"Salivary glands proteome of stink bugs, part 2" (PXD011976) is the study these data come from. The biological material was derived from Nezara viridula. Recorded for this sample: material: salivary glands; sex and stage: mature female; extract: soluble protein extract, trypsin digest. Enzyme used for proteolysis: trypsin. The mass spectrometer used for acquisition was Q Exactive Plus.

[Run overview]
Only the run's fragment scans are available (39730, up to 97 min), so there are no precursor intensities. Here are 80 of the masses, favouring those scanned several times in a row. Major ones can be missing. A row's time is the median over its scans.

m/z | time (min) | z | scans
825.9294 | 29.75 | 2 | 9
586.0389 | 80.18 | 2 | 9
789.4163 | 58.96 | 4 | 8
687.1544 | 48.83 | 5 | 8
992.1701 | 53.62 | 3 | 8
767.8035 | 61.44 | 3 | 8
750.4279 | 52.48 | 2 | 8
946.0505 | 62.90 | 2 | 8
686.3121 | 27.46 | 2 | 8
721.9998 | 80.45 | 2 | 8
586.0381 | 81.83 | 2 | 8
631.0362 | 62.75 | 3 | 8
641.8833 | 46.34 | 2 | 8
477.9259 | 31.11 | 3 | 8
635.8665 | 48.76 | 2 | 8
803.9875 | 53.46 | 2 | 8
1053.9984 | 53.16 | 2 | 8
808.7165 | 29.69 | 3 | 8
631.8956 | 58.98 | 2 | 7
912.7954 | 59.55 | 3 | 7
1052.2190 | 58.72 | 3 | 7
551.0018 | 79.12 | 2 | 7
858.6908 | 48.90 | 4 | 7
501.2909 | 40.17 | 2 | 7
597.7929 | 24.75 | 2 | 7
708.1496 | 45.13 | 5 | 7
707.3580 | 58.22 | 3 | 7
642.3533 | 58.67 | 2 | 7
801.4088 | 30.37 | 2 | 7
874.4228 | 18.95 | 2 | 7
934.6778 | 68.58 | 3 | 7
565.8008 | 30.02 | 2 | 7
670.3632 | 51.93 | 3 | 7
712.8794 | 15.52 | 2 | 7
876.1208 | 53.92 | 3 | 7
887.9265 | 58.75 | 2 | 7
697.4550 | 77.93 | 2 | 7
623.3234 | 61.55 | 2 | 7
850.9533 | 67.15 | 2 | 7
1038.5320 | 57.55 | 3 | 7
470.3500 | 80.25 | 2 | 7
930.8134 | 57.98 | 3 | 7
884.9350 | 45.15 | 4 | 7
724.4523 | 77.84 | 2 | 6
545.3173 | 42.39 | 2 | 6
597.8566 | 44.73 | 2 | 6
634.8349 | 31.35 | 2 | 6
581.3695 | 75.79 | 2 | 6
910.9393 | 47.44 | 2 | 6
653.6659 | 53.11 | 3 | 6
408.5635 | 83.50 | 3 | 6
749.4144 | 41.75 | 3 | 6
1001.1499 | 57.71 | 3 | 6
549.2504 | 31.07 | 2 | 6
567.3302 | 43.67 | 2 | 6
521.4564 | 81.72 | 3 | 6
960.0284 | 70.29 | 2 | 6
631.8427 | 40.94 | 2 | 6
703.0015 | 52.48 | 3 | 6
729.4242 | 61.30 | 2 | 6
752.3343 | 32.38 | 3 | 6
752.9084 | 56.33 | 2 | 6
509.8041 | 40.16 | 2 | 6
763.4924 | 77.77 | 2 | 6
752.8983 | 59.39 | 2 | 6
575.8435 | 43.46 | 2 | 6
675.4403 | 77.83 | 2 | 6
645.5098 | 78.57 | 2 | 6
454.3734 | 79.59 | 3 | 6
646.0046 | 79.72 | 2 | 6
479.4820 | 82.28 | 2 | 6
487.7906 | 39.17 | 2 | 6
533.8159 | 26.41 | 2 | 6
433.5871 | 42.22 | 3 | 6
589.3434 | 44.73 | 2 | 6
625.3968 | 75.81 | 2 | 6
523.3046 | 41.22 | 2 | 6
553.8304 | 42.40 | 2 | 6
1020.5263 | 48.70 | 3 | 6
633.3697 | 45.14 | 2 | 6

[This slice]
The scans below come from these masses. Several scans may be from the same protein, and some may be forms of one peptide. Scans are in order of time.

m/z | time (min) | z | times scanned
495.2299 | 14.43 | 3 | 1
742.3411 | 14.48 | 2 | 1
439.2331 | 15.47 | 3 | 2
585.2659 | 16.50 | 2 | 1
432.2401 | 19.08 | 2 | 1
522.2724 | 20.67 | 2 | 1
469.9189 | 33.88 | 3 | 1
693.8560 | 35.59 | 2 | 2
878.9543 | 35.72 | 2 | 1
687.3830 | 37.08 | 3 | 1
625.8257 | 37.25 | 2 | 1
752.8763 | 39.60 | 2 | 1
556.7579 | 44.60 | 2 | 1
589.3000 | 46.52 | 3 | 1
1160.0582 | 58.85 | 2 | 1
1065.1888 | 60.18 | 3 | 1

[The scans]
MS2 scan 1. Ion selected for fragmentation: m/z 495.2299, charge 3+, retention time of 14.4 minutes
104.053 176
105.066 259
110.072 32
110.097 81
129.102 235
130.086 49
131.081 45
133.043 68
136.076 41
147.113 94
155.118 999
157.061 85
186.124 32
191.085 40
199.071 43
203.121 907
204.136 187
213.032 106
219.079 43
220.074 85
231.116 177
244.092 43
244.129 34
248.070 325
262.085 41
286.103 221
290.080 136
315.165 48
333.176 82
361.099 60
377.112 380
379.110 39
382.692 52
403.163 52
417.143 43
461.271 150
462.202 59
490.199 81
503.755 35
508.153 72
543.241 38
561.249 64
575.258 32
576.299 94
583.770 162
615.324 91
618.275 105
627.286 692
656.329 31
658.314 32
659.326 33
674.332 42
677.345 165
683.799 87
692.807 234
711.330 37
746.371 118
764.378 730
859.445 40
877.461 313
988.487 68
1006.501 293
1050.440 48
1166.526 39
First choice: VMSC(+57.02)EISTDKEGK
Chance of being right: 0.99
Runners-up: none close
Ion assignments:
104.05,imm M
129.10,y1-H2O
130.09,y1-NH3
133.04,imm C(cam)
147.11,y1
186.12,y2-H2O
191.09,int(MS-CO)
203.12,a2
204.14,y2
219.08,int(MS)
220.07,int(SC(+57.02)-CO)
231.12,b2
244.13,int(DK)
248.07,int(SC(+57.02))
262.09,int(C(+57.02)E-CO)
290.08,int(C(+57.02)E)
315.17,y3-H2O
333.18,y3
361.10,int(MSC(+57.02)-H2O)
377.11,int(SC(+57.02)E)
379.11,int(MSC(+57.02))
382.69,y7++
403.16,int(C(+57.02)EI)
461.27,y4
490.20,int(SC(+57.02)EI)
503.76,y9++
508.15,int(MSC(+57.02)E)
575.26,y10-NH3++
576.30,y5
583.77,y10++
618.28,y11-H2O++
627.29,y11++
677.35,y6
683.80,y12-H2O++
692.81,y12++
746.37,y7-H2O
764.38,y7
859.45,y8-H2O
877.46,y8
988.49,y9-H2O
1006.50,y9
1166.53,y10

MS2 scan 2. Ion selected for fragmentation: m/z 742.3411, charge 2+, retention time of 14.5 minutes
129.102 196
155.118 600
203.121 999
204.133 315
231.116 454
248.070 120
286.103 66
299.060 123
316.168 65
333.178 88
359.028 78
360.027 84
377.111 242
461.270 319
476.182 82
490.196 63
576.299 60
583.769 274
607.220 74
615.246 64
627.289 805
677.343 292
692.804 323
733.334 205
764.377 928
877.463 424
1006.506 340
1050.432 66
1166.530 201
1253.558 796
Same neutral mass as scan 1, at another charge and at about the same time. The peaks in common include scan 1's y6, y7, y8, y9, y10, y10++, y11++ and y12++.
First choice: VMSC(+57.02)EISTDKEGK
Chance of being right: 0.99
Runners-up: none close
Ion assignments:
129.10,y1-H2O
203.12,a2
204.13,y2
231.12,b2
248.07,int(SC(+57.02))
333.18,y3
377.11,int(SC(+57.02)E)
461.27,y4
490.20,int(SC(+57.02)EI)
576.30,y5
583.77,y10++
607.22,b5
627.29,y11++
677.34,y6
692.80,y12++
733.33,precursor-H2O++
764.38,y7
877.46,y8
1006.51,y9
1166.53,y10
1253.56,y11

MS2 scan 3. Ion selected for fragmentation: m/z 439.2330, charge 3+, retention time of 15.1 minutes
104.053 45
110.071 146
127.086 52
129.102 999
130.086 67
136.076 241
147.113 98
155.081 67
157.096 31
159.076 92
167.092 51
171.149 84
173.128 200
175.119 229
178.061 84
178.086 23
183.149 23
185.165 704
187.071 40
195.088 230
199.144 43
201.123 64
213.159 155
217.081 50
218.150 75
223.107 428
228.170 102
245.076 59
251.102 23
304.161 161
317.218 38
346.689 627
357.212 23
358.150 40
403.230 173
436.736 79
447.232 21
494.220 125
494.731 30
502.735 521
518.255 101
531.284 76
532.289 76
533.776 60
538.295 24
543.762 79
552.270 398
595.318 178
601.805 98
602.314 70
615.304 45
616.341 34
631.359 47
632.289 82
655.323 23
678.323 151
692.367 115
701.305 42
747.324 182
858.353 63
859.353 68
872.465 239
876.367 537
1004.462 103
First choice: LVVKEDNDVER
Chance of being right: 0.99
Runners-up: none close
Ion assignments:
171.15,int(VV-CO)
175.12,y1
185.17,a2
199.14,int(VV)
213.16,b2
217.08,int(ED-CO)
228.17,int(VK)
245.08,int(ED)
304.16,y2
357.21,int(VKE)
403.23,y3
494.22,y8-NH3++
502.74,y8++
518.26,y4
552.27,y9++
601.81,y10++
747.32,y6
858.35,y7-H2O
859.35,y7-H2O iso1
876.37,y7
1004.46,y8

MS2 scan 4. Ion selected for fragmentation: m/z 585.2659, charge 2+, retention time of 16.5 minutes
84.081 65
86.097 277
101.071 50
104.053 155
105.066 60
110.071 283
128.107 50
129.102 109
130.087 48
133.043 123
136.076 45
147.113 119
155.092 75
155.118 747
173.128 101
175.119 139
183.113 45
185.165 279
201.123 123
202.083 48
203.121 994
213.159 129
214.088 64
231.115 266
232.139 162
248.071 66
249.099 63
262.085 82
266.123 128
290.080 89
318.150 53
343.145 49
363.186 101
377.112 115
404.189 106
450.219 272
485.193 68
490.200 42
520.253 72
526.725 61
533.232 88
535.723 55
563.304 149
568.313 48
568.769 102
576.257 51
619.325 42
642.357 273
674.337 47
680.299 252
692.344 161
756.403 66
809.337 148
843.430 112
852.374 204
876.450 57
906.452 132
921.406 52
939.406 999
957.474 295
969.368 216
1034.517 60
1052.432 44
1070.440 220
Against scan 2, this peptide measures about 314.15 Da lighter. Recurring here: scan 2's b2. Shifted by that mass: scan 2's y6 to 363.19 (y3 here), y7 to 450.22 (y4 here), y8 to 563.30 (y5 here), y9 to 692.34 (y6 here), y10 to 852.37 (y7 here).
First choice: VMSC(+57.02)EISTDK
Chance of being right: 0.90
Runners-up: none close
Ion assignments:
84.08,imm K-NH3
86.10,imm L/I
104.05,imm M
129.10,y1-H2O
130.09,y1-NH3
133.04,imm C(cam)
147.11,y1
173.13,int(IS-CO)
183.11,int(IS-H2O)
201.12,int(IS)
203.12,a2
231.12,b2
248.07,int(SC(+57.02))
262.09,int(C(+57.02)E-CO)
290.08,int(C(+57.02)E)
318.15,b3
363.19,y3
377.11,int(SC(+57.02)E)
450.22,y4
526.73,y9-H2O++
535.72,y9++
563.30,y5
576.26,precursor-H2O++
674.34,y6-H2O
692.34,y6
852.37,y7
939.41,y8
1052.43,y9-H2O
1070.44,y9

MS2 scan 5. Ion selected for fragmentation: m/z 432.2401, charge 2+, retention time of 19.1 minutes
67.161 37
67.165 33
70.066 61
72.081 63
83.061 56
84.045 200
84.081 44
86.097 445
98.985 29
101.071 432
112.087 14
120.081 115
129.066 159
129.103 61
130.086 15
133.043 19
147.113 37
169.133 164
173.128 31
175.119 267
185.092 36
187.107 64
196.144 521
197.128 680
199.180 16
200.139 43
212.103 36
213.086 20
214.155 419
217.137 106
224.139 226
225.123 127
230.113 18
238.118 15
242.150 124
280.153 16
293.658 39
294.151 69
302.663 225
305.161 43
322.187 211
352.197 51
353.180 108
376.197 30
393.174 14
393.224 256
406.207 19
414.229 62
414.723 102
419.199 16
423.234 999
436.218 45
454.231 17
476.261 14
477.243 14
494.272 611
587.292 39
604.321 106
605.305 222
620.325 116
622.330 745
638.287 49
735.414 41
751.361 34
First choice: QLQAFTR
Chance of being right: 0.75
Runners-up: none close
Ion assignments:
84.05,imm Q-NH3
86.10,imm L/I
101.07,a1
112.09,imm R-NH3
120.08,imm F
175.12,y1
214.16,a2
224.14,b2-H2O
225.12,b2-NH3
242.15,b2
302.66,y5-H2O++
352.20,b3-H2O
353.18,b3-NH3
406.21,y3-NH3
423.23,y3
476.26,y4-H2O
477.24,y4-NH3
494.27,y4
604.32,y5-H2O
605.31,y5-NH3
622.33,y5
735.41,y6

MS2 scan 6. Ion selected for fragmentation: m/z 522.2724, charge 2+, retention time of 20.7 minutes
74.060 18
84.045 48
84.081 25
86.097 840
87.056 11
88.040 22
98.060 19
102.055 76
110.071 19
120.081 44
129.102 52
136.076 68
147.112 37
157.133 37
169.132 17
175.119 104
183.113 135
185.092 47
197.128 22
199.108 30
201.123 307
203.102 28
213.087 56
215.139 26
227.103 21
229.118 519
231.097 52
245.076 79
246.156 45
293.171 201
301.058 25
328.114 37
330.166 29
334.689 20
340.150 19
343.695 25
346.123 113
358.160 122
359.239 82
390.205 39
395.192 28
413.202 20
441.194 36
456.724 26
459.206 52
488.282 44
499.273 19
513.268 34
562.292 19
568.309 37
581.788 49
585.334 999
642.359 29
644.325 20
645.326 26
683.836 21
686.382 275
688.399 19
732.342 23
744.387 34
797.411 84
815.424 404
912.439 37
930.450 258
First choice: LDETPELAR
Chance of being right: 0.99
Runners-up: none close
Ion assignments:
74.06,imm T
84.05,imm E-H2O
86.10,imm L/I
88.04,imm D
102.06,imm E
175.12,y1
199.11,int(TP)
201.12,a2
203.10,int(ET-CO)
213.09,int(ET-H2O)
227.10,int(PE)
229.12,b2
231.10,int(ET)
245.08,int(DE)
246.16,y2
293.17,y5++
328.11,int(DET-H2O)
330.17,a3
334.69,y6-H2O++
340.15,b3-H2O
343.70,y6++
346.12,int(DET)
358.16,b3
359.24,y3
441.19,b4-H2O
456.72,y8-H2O++
459.21,b4
488.28,y4
513.27,precursor-H2O++
568.31,y5-NH3
585.33,y5
686.38,y6
797.41,y7-H2O
815.42,y7
912.44,y8-H2O
930.45,y8

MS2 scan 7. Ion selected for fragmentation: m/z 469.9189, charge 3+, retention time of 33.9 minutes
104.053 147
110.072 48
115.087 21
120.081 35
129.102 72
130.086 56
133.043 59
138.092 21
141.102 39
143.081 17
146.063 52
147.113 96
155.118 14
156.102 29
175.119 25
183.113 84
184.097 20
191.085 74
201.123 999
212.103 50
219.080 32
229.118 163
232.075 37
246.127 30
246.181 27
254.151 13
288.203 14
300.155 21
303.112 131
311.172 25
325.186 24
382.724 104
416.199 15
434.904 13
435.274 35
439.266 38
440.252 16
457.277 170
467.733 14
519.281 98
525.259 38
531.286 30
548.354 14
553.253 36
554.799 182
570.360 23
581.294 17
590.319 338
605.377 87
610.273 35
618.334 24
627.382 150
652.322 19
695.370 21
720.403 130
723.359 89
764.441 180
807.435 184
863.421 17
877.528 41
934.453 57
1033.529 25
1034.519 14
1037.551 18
First choice: DLAAC(+57.02)IHGLPNVK
Chance of being right: 0.99
Runners-up: none close
Ion assignments:
110.07,imm H
115.09,int(AA-CO)
129.10,y1-H2O
130.09,y1-NH3
133.04,imm C(cam)
143.08,int(AA)
147.11,y1
201.12,a2
212.10,int(PN)
229.12,b2
232.08,int(AC(+57.02))
246.18,y2
300.16,b3
303.11,int(AAC(+57.02))
311.17,int(PNV)
325.19,int(LPN)
382.72,y7++
416.20,int(LAAC(+57.02))
439.27,y8++
440.25,y4-NH3
457.28,y4
519.28,y9++
554.80,y10++
570.36,y5
590.32,y11++
627.38,y6
764.44,y7
877.53,y8
1037.55,y9
Probably co-isolated: MSDGLFLR/2 at m/z 469.74, with y1 175.12, b2 219.08, y2 288.20, y3 435.27, y4 548.35, y5 605.38, y6 720.40, y7 807.44

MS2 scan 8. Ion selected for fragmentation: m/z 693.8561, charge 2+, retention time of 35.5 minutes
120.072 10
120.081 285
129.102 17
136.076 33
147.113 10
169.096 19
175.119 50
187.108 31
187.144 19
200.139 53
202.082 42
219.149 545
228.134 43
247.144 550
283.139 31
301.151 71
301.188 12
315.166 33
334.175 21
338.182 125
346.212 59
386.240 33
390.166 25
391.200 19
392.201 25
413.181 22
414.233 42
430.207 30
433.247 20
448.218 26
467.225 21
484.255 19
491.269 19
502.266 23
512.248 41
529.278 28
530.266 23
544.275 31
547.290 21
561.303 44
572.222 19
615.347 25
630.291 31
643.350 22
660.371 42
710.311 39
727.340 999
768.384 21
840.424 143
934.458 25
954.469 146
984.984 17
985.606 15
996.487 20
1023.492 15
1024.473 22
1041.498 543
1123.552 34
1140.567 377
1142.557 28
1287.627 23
First choice: VFVSNIPYEYR
Chance of being right: 0.99
Runners-up: none close
Ion assignments:
120.08,imm F
136.08,imm Y
169.10,int(VS-H2O)
175.12,y1
187.11,int(VS)
200.14,int(NI-CO)
202.08,int(SN)
219.15,a2
228.13,int(NI)
247.14,b2
283.14,int(VSN-H2O)
301.15,int(VSN)
315.17,int(SNI)
334.18,int(FVS)
338.18,y2
346.21,b3
390.17,int(PYE)
414.23,int(VSNI)
433.25,b4
448.22,int(FVSN)
467.23,y3
512.25,y8-H2O++
529.28,b5-H2O
530.27,b5-NH3
547.29,b5
630.29,y4
643.35,b6-NH3
660.37,b6
710.31,y5-NH3
727.34,y5
840.42,y6
954.47,y7
1023.49,y8-H2O
1024.47,y8-NH3
1041.50,y8
1140.57,y9
1287.63,y10

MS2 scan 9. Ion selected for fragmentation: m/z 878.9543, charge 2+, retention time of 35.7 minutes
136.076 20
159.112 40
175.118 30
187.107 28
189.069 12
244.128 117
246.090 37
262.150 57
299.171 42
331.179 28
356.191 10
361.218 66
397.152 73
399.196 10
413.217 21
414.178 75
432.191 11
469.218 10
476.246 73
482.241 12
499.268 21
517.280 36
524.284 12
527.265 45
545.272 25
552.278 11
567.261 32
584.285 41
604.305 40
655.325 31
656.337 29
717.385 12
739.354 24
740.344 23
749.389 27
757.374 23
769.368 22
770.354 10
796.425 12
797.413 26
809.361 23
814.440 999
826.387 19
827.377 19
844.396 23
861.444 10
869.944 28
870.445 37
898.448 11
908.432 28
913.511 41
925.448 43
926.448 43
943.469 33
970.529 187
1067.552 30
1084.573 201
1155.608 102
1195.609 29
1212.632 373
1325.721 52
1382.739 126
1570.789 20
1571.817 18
First choice: SVGMGLGANGVPLQDVSR
Chance of being right: 0.99
Runners-up: none close
Ion assignments:
159.11,a2
175.12,y1
187.11,b2
189.07,int(GM)
244.13,b3
246.09,int(GMG)
262.15,y2
299.17,int(GLGA)
356.19,int(LGAN)
361.22,y3
414.18,b5-H2O
432.19,b5
476.25,y4
517.28,a6
527.27,b6-H2O
545.27,b6
584.29,b7-H2O
604.31,y5
655.33,b8-H2O
717.39,y6
769.37,b9-H2O
770.35,b9-NH3
796.43,y7-H2O
797.41,y7-NH3
814.44,y7
826.39,b10-H2O
827.38,b10-NH3
844.40,b10
869.94,precursor-H2O++
870.45,precursor-NH3++
913.51,y8
925.45,b11-H2O
926.45,b11-NH3
943.47,b11
970.53,y9
1067.55,y10-NH3
1084.57,y10
1155.61,y11
1195.61,y12-NH3
1212.63,y12
1325.72,y13
1382.74,y14
1570.79,y16

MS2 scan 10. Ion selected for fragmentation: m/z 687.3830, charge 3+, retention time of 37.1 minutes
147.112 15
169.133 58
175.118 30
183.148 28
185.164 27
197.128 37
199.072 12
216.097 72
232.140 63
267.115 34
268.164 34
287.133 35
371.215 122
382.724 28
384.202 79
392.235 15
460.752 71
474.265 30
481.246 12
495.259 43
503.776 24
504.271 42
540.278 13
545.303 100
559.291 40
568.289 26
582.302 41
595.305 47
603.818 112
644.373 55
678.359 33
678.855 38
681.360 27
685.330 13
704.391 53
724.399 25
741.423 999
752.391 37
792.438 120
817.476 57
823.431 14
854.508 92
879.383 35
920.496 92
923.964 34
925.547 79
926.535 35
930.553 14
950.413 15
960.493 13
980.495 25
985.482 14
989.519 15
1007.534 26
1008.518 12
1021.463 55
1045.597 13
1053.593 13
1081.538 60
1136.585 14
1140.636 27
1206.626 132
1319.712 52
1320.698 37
First choice: FVHPTPIQSQAIPVALEGR
Chance of being right: 0.99
Runners-up: none close
Ion assignments:
169.13,int(PV-CO)
175.12,y1
197.13,int(PV)
216.10,int(QS)
232.14,y2
268.16,int(PVA)
287.13,int(SQA)
371.22,y7++
384.20,b3
460.75,b8++
474.27,y4
495.26,b9-H2O++
504.27,b9++
545.30,y5
559.29,b10-H2O++
568.29,b10++
582.30,b5
595.31,b11-NH3++
603.82,b11++
644.37,y6
724.40,y7-NH3
741.42,y7
792.44,b7
854.51,y8
920.50,b8
925.55,y9
989.52,b9-H2O
1007.53,b9
1053.59,y10
1140.64,y11
1206.63,b11
1319.71,b12

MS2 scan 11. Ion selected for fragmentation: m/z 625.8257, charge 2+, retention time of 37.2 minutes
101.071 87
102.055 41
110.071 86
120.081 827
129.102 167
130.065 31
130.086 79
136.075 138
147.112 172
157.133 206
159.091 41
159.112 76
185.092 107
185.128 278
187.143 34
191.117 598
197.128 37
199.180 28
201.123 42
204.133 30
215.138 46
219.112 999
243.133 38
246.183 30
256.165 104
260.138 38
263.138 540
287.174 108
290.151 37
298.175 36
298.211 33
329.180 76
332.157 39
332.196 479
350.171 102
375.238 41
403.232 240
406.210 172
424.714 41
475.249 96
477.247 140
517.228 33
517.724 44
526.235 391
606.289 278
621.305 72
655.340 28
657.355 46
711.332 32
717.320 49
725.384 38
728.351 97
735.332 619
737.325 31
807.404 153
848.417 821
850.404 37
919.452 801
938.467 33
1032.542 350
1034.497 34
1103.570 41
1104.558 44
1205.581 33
First choice: FALALEEAC(+57.02)VK
Chance of being right: 0.99
Runners-up: none close
Ion assignments:
102.06,imm E
120.08,imm F
129.10,y1-H2O
130.09,y1-NH3
147.11,y1
157.13,int(AL-CO)
185.13,int(AL)
191.12,a2
215.14,int(LE-CO)
219.11,b2
243.13,int(LE)
246.18,y2
256.17,int(ALA)
298.21,int(LAL)
332.20,b3
375.24,a4
403.23,b4
406.21,y3
424.71,y7++
477.25,y4
606.29,y5
717.32,y6-H2O
735.33,y6
848.42,y7
919.45,y8
1032.54,y9
1103.57,y10

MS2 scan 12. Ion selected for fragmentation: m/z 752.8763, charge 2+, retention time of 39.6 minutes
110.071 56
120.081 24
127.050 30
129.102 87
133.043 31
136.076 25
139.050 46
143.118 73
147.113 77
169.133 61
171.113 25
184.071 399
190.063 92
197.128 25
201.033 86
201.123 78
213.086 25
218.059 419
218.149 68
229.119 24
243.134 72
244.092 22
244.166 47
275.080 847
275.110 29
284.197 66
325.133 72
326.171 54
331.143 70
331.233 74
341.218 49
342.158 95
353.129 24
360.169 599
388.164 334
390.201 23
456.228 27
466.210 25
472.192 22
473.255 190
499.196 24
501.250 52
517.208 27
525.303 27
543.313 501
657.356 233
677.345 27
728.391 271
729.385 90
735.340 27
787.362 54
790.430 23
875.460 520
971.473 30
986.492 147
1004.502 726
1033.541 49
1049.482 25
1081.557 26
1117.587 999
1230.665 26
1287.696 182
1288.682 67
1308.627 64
First choice: GC(+57.02)GIIEFANPDLAK
Chance of being right: 0.99
Runners-up: none close
Ion assignments:
120.08,imm F
129.10,y1-H2O
133.04,imm C(cam)
143.12,int(GI-CO)
147.11,y1
171.11,int(GI)
190.06,a2
201.12,y2-NH3
213.09,int(PD)
218.06,b2
218.15,y2
229.12,int(DL)
243.13,int(IE)
275.08,b3
284.20,int(GII)
326.17,int(PDL)
331.14,int(C(+57.02)GI)
331.23,y3
360.17,a4
388.16,b4
390.20,int(IEF)
473.26,a5
501.25,b5
525.30,y5-H2O
543.31,y5
657.36,y6
728.39,y7
875.46,y8
986.49,y9-H2O
1004.50,y9
1117.59,y10
1230.67,y11
1287.70,y12

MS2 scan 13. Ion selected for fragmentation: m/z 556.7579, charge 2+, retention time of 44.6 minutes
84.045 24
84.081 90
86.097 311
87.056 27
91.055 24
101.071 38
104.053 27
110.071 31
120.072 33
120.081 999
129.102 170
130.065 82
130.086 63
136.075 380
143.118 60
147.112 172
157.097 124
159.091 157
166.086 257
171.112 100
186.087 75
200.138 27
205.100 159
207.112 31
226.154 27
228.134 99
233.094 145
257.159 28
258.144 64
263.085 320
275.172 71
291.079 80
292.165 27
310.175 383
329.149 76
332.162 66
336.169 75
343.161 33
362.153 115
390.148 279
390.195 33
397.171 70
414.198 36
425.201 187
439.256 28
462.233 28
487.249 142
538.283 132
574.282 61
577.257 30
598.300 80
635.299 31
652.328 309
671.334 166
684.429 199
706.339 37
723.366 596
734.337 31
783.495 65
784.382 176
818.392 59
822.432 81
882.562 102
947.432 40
First choice: C(+39.99)FVANLDYK
Chance of being right: 0.75
Runners-up: none close
Ion assignments:
84.08,imm K-NH3
86.10,imm L/I
87.06,imm N
120.08,imm F
129.10,y1-H2O
130.09,y1-NH3
136.08,imm Y
143.12,int(VA-CO)
147.11,y1
171.11,int(VA)
186.09,int(AN)
200.14,int(NL-CO)
228.13,int(NL)
263.09,a2
291.08,b2
292.17,y2-H2O
310.18,y2
343.16,int(NLD)
362.15,a3
390.15,b3
414.20,int(ANLD)
425.20,y3
538.28,y4
635.30,y5-NH3
652.33,y5
706.34,y6-NH3
723.37,y6
822.43,y7

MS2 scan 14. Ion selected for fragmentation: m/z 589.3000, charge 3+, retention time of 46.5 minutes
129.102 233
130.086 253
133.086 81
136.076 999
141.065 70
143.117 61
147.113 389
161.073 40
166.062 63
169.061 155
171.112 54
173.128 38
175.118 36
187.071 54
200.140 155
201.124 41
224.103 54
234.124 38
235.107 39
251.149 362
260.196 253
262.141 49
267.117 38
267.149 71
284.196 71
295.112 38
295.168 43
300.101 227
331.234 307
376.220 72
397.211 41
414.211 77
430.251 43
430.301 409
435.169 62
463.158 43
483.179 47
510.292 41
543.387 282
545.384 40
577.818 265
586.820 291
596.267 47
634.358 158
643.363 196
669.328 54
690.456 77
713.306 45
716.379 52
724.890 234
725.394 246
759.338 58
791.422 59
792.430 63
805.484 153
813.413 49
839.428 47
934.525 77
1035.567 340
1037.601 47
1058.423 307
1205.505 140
First choice: EGMYLHTEDFLVAIK
Chance of being right: 0.99
Runners-up: none close
Ion assignments:
129.10,y1-H2O
130.09,y1-NH3
136.08,imm Y
143.12,int(VA-CO)
147.11,y1
169.06,b2-H2O
171.11,int(VA)
187.07,b2
251.15,int(LH)
260.20,y2
267.12,int(MY-CO)
284.20,int(LVA)
295.11,int(MY)
300.10,b3-H2O
331.23,y3
414.21,int(YLH)
430.30,y4
543.39,y5
577.82,y10-H2O++
586.82,y10++
634.36,y11-H2O++
643.36,y11++
690.46,y6
713.31,b6-H2O
716.38,y12-NH3++
724.89,y12++
725.39,y12++ iso1
805.48,y7
934.53,y8
1035.57,y9
1058.42,b9-H2O
1205.51,b10-H2O

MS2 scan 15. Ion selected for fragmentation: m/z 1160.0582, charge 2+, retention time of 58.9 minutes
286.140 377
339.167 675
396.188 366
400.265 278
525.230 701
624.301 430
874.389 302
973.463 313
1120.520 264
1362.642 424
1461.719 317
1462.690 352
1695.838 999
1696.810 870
First choice: (-17.03)-QQVGEVSFVELFVDEDDKPR
Chance of being right: 0.99
Runners-up: none close
Ion assignments:
286.14,int(VGE)
339.17,b3
396.19,b4
400.27,y3
525.23,b5
624.30,b6
874.39,y7
973.46,y8
1120.52,y9
1362.64,y11
1461.72,y12
1695.84,y14

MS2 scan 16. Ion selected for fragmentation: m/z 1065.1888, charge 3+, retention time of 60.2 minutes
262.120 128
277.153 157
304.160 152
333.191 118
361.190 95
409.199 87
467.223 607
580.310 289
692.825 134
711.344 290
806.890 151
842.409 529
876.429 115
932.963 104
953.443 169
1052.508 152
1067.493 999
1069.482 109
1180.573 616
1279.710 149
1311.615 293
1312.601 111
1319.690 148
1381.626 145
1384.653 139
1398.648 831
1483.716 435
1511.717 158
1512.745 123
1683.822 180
First choice: GFGVVEFDHPVEAVQAISMLNNQMLYER
Chance of being right: 0.99
Runners-up: none close
Ion assignments:
262.12,b3
277.15,int(LY)
304.16,y2
333.19,a4
361.19,b4
467.22,y3
580.31,y4
692.83,b13++
711.34,y5
932.96,b18-H2O++
953.44,y7
1067.49,y8
1180.57,y9
1311.62,y10
1381.63,y11-NH3
1384.65,b13
1398.65,y11
1483.72,b14
1511.72,y12

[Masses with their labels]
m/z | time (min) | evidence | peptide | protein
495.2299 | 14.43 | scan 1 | VMSC(+57.02)EISTDKEGK | RRM domain-containing protein (A0A9P0MU83)
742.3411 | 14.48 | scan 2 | VMSC(+57.02)EISTDKEGK | RRM domain-containing protein (A0A9P0MU83)
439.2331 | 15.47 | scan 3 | LVVKEDNDVER | RRM domain-containing protein (A0A9P0MU83)
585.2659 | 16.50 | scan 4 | VMSC(+57.02)EISTDK | RRM domain-containing protein (A0A9P0MU83)
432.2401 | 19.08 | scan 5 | QLQAFTR (uncertain) | -
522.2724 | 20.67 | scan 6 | LDETPELAR | Isocitrate dehydrogenase [NADP] (A0A9P0HHV4)
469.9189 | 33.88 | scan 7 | DLAAC(+57.02)IHGLPNVK | Isocitrate dehydrogenase [NADP] (A0A9P0HHV4)
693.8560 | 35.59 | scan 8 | VFVSNIPYEYR | RRM domain-containing protein (A0A9P0MU83)
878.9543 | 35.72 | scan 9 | SVGMGLGANGVPLQDVSR | RRM domain-containing protein (A0A9P0MU83)
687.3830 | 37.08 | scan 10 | FVHPTPIQSQAIPVALEGR | RNA helicase (A0A9P0HG72)
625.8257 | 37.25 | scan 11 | FALALEEAC(+57.02)VK | Isocitrate dehydrogenase [NADP] (A0A9P0HHV4)
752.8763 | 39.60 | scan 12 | GC(+57.02)GIIEFANPDLAK | RRM domain-containing protein (A0A9P0MU83)
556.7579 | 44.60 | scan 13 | C(+39.99)FVANLDYK (uncertain) | RRM domain-containing protein (A0A9P0MU83), if the peptide is right
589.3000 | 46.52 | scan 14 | EGMYLHTEDFLVAIK | Isocitrate dehydrogenase [NADP] (A0A9P0HHV4)
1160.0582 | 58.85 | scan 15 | (-17.03)-QQVGEVSFVELFVDEDDKPR | RRM domain-containing protein (A0A9P0MU83)
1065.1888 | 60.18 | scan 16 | GFGVVEFDHPVEAVQAISMLNNQMLYER | RRM domain-containing protein (A0A9P0MU83)

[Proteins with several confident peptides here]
- Scans 1, 2, 3, 4, 8, 9, 12, 15 and 16: 8 peptides of RRM domain-containing protein (NEZAVI_LOCUS15088, A0A9P0MU83). These scans cover residues 59-69, 79-112, 128-138, 230-242, 245-272 and 296-313 of its 379 residues. Scan 13 may belong here too.
- Scans 6, 7, 11 and 14: 4 peptides of Isocitrate dehydrogenase [NADP] (NEZAVI_LOCUS11543, A0A9P0HHV4). These scans cover residues 378-397 and 407-434 of its 445 residues.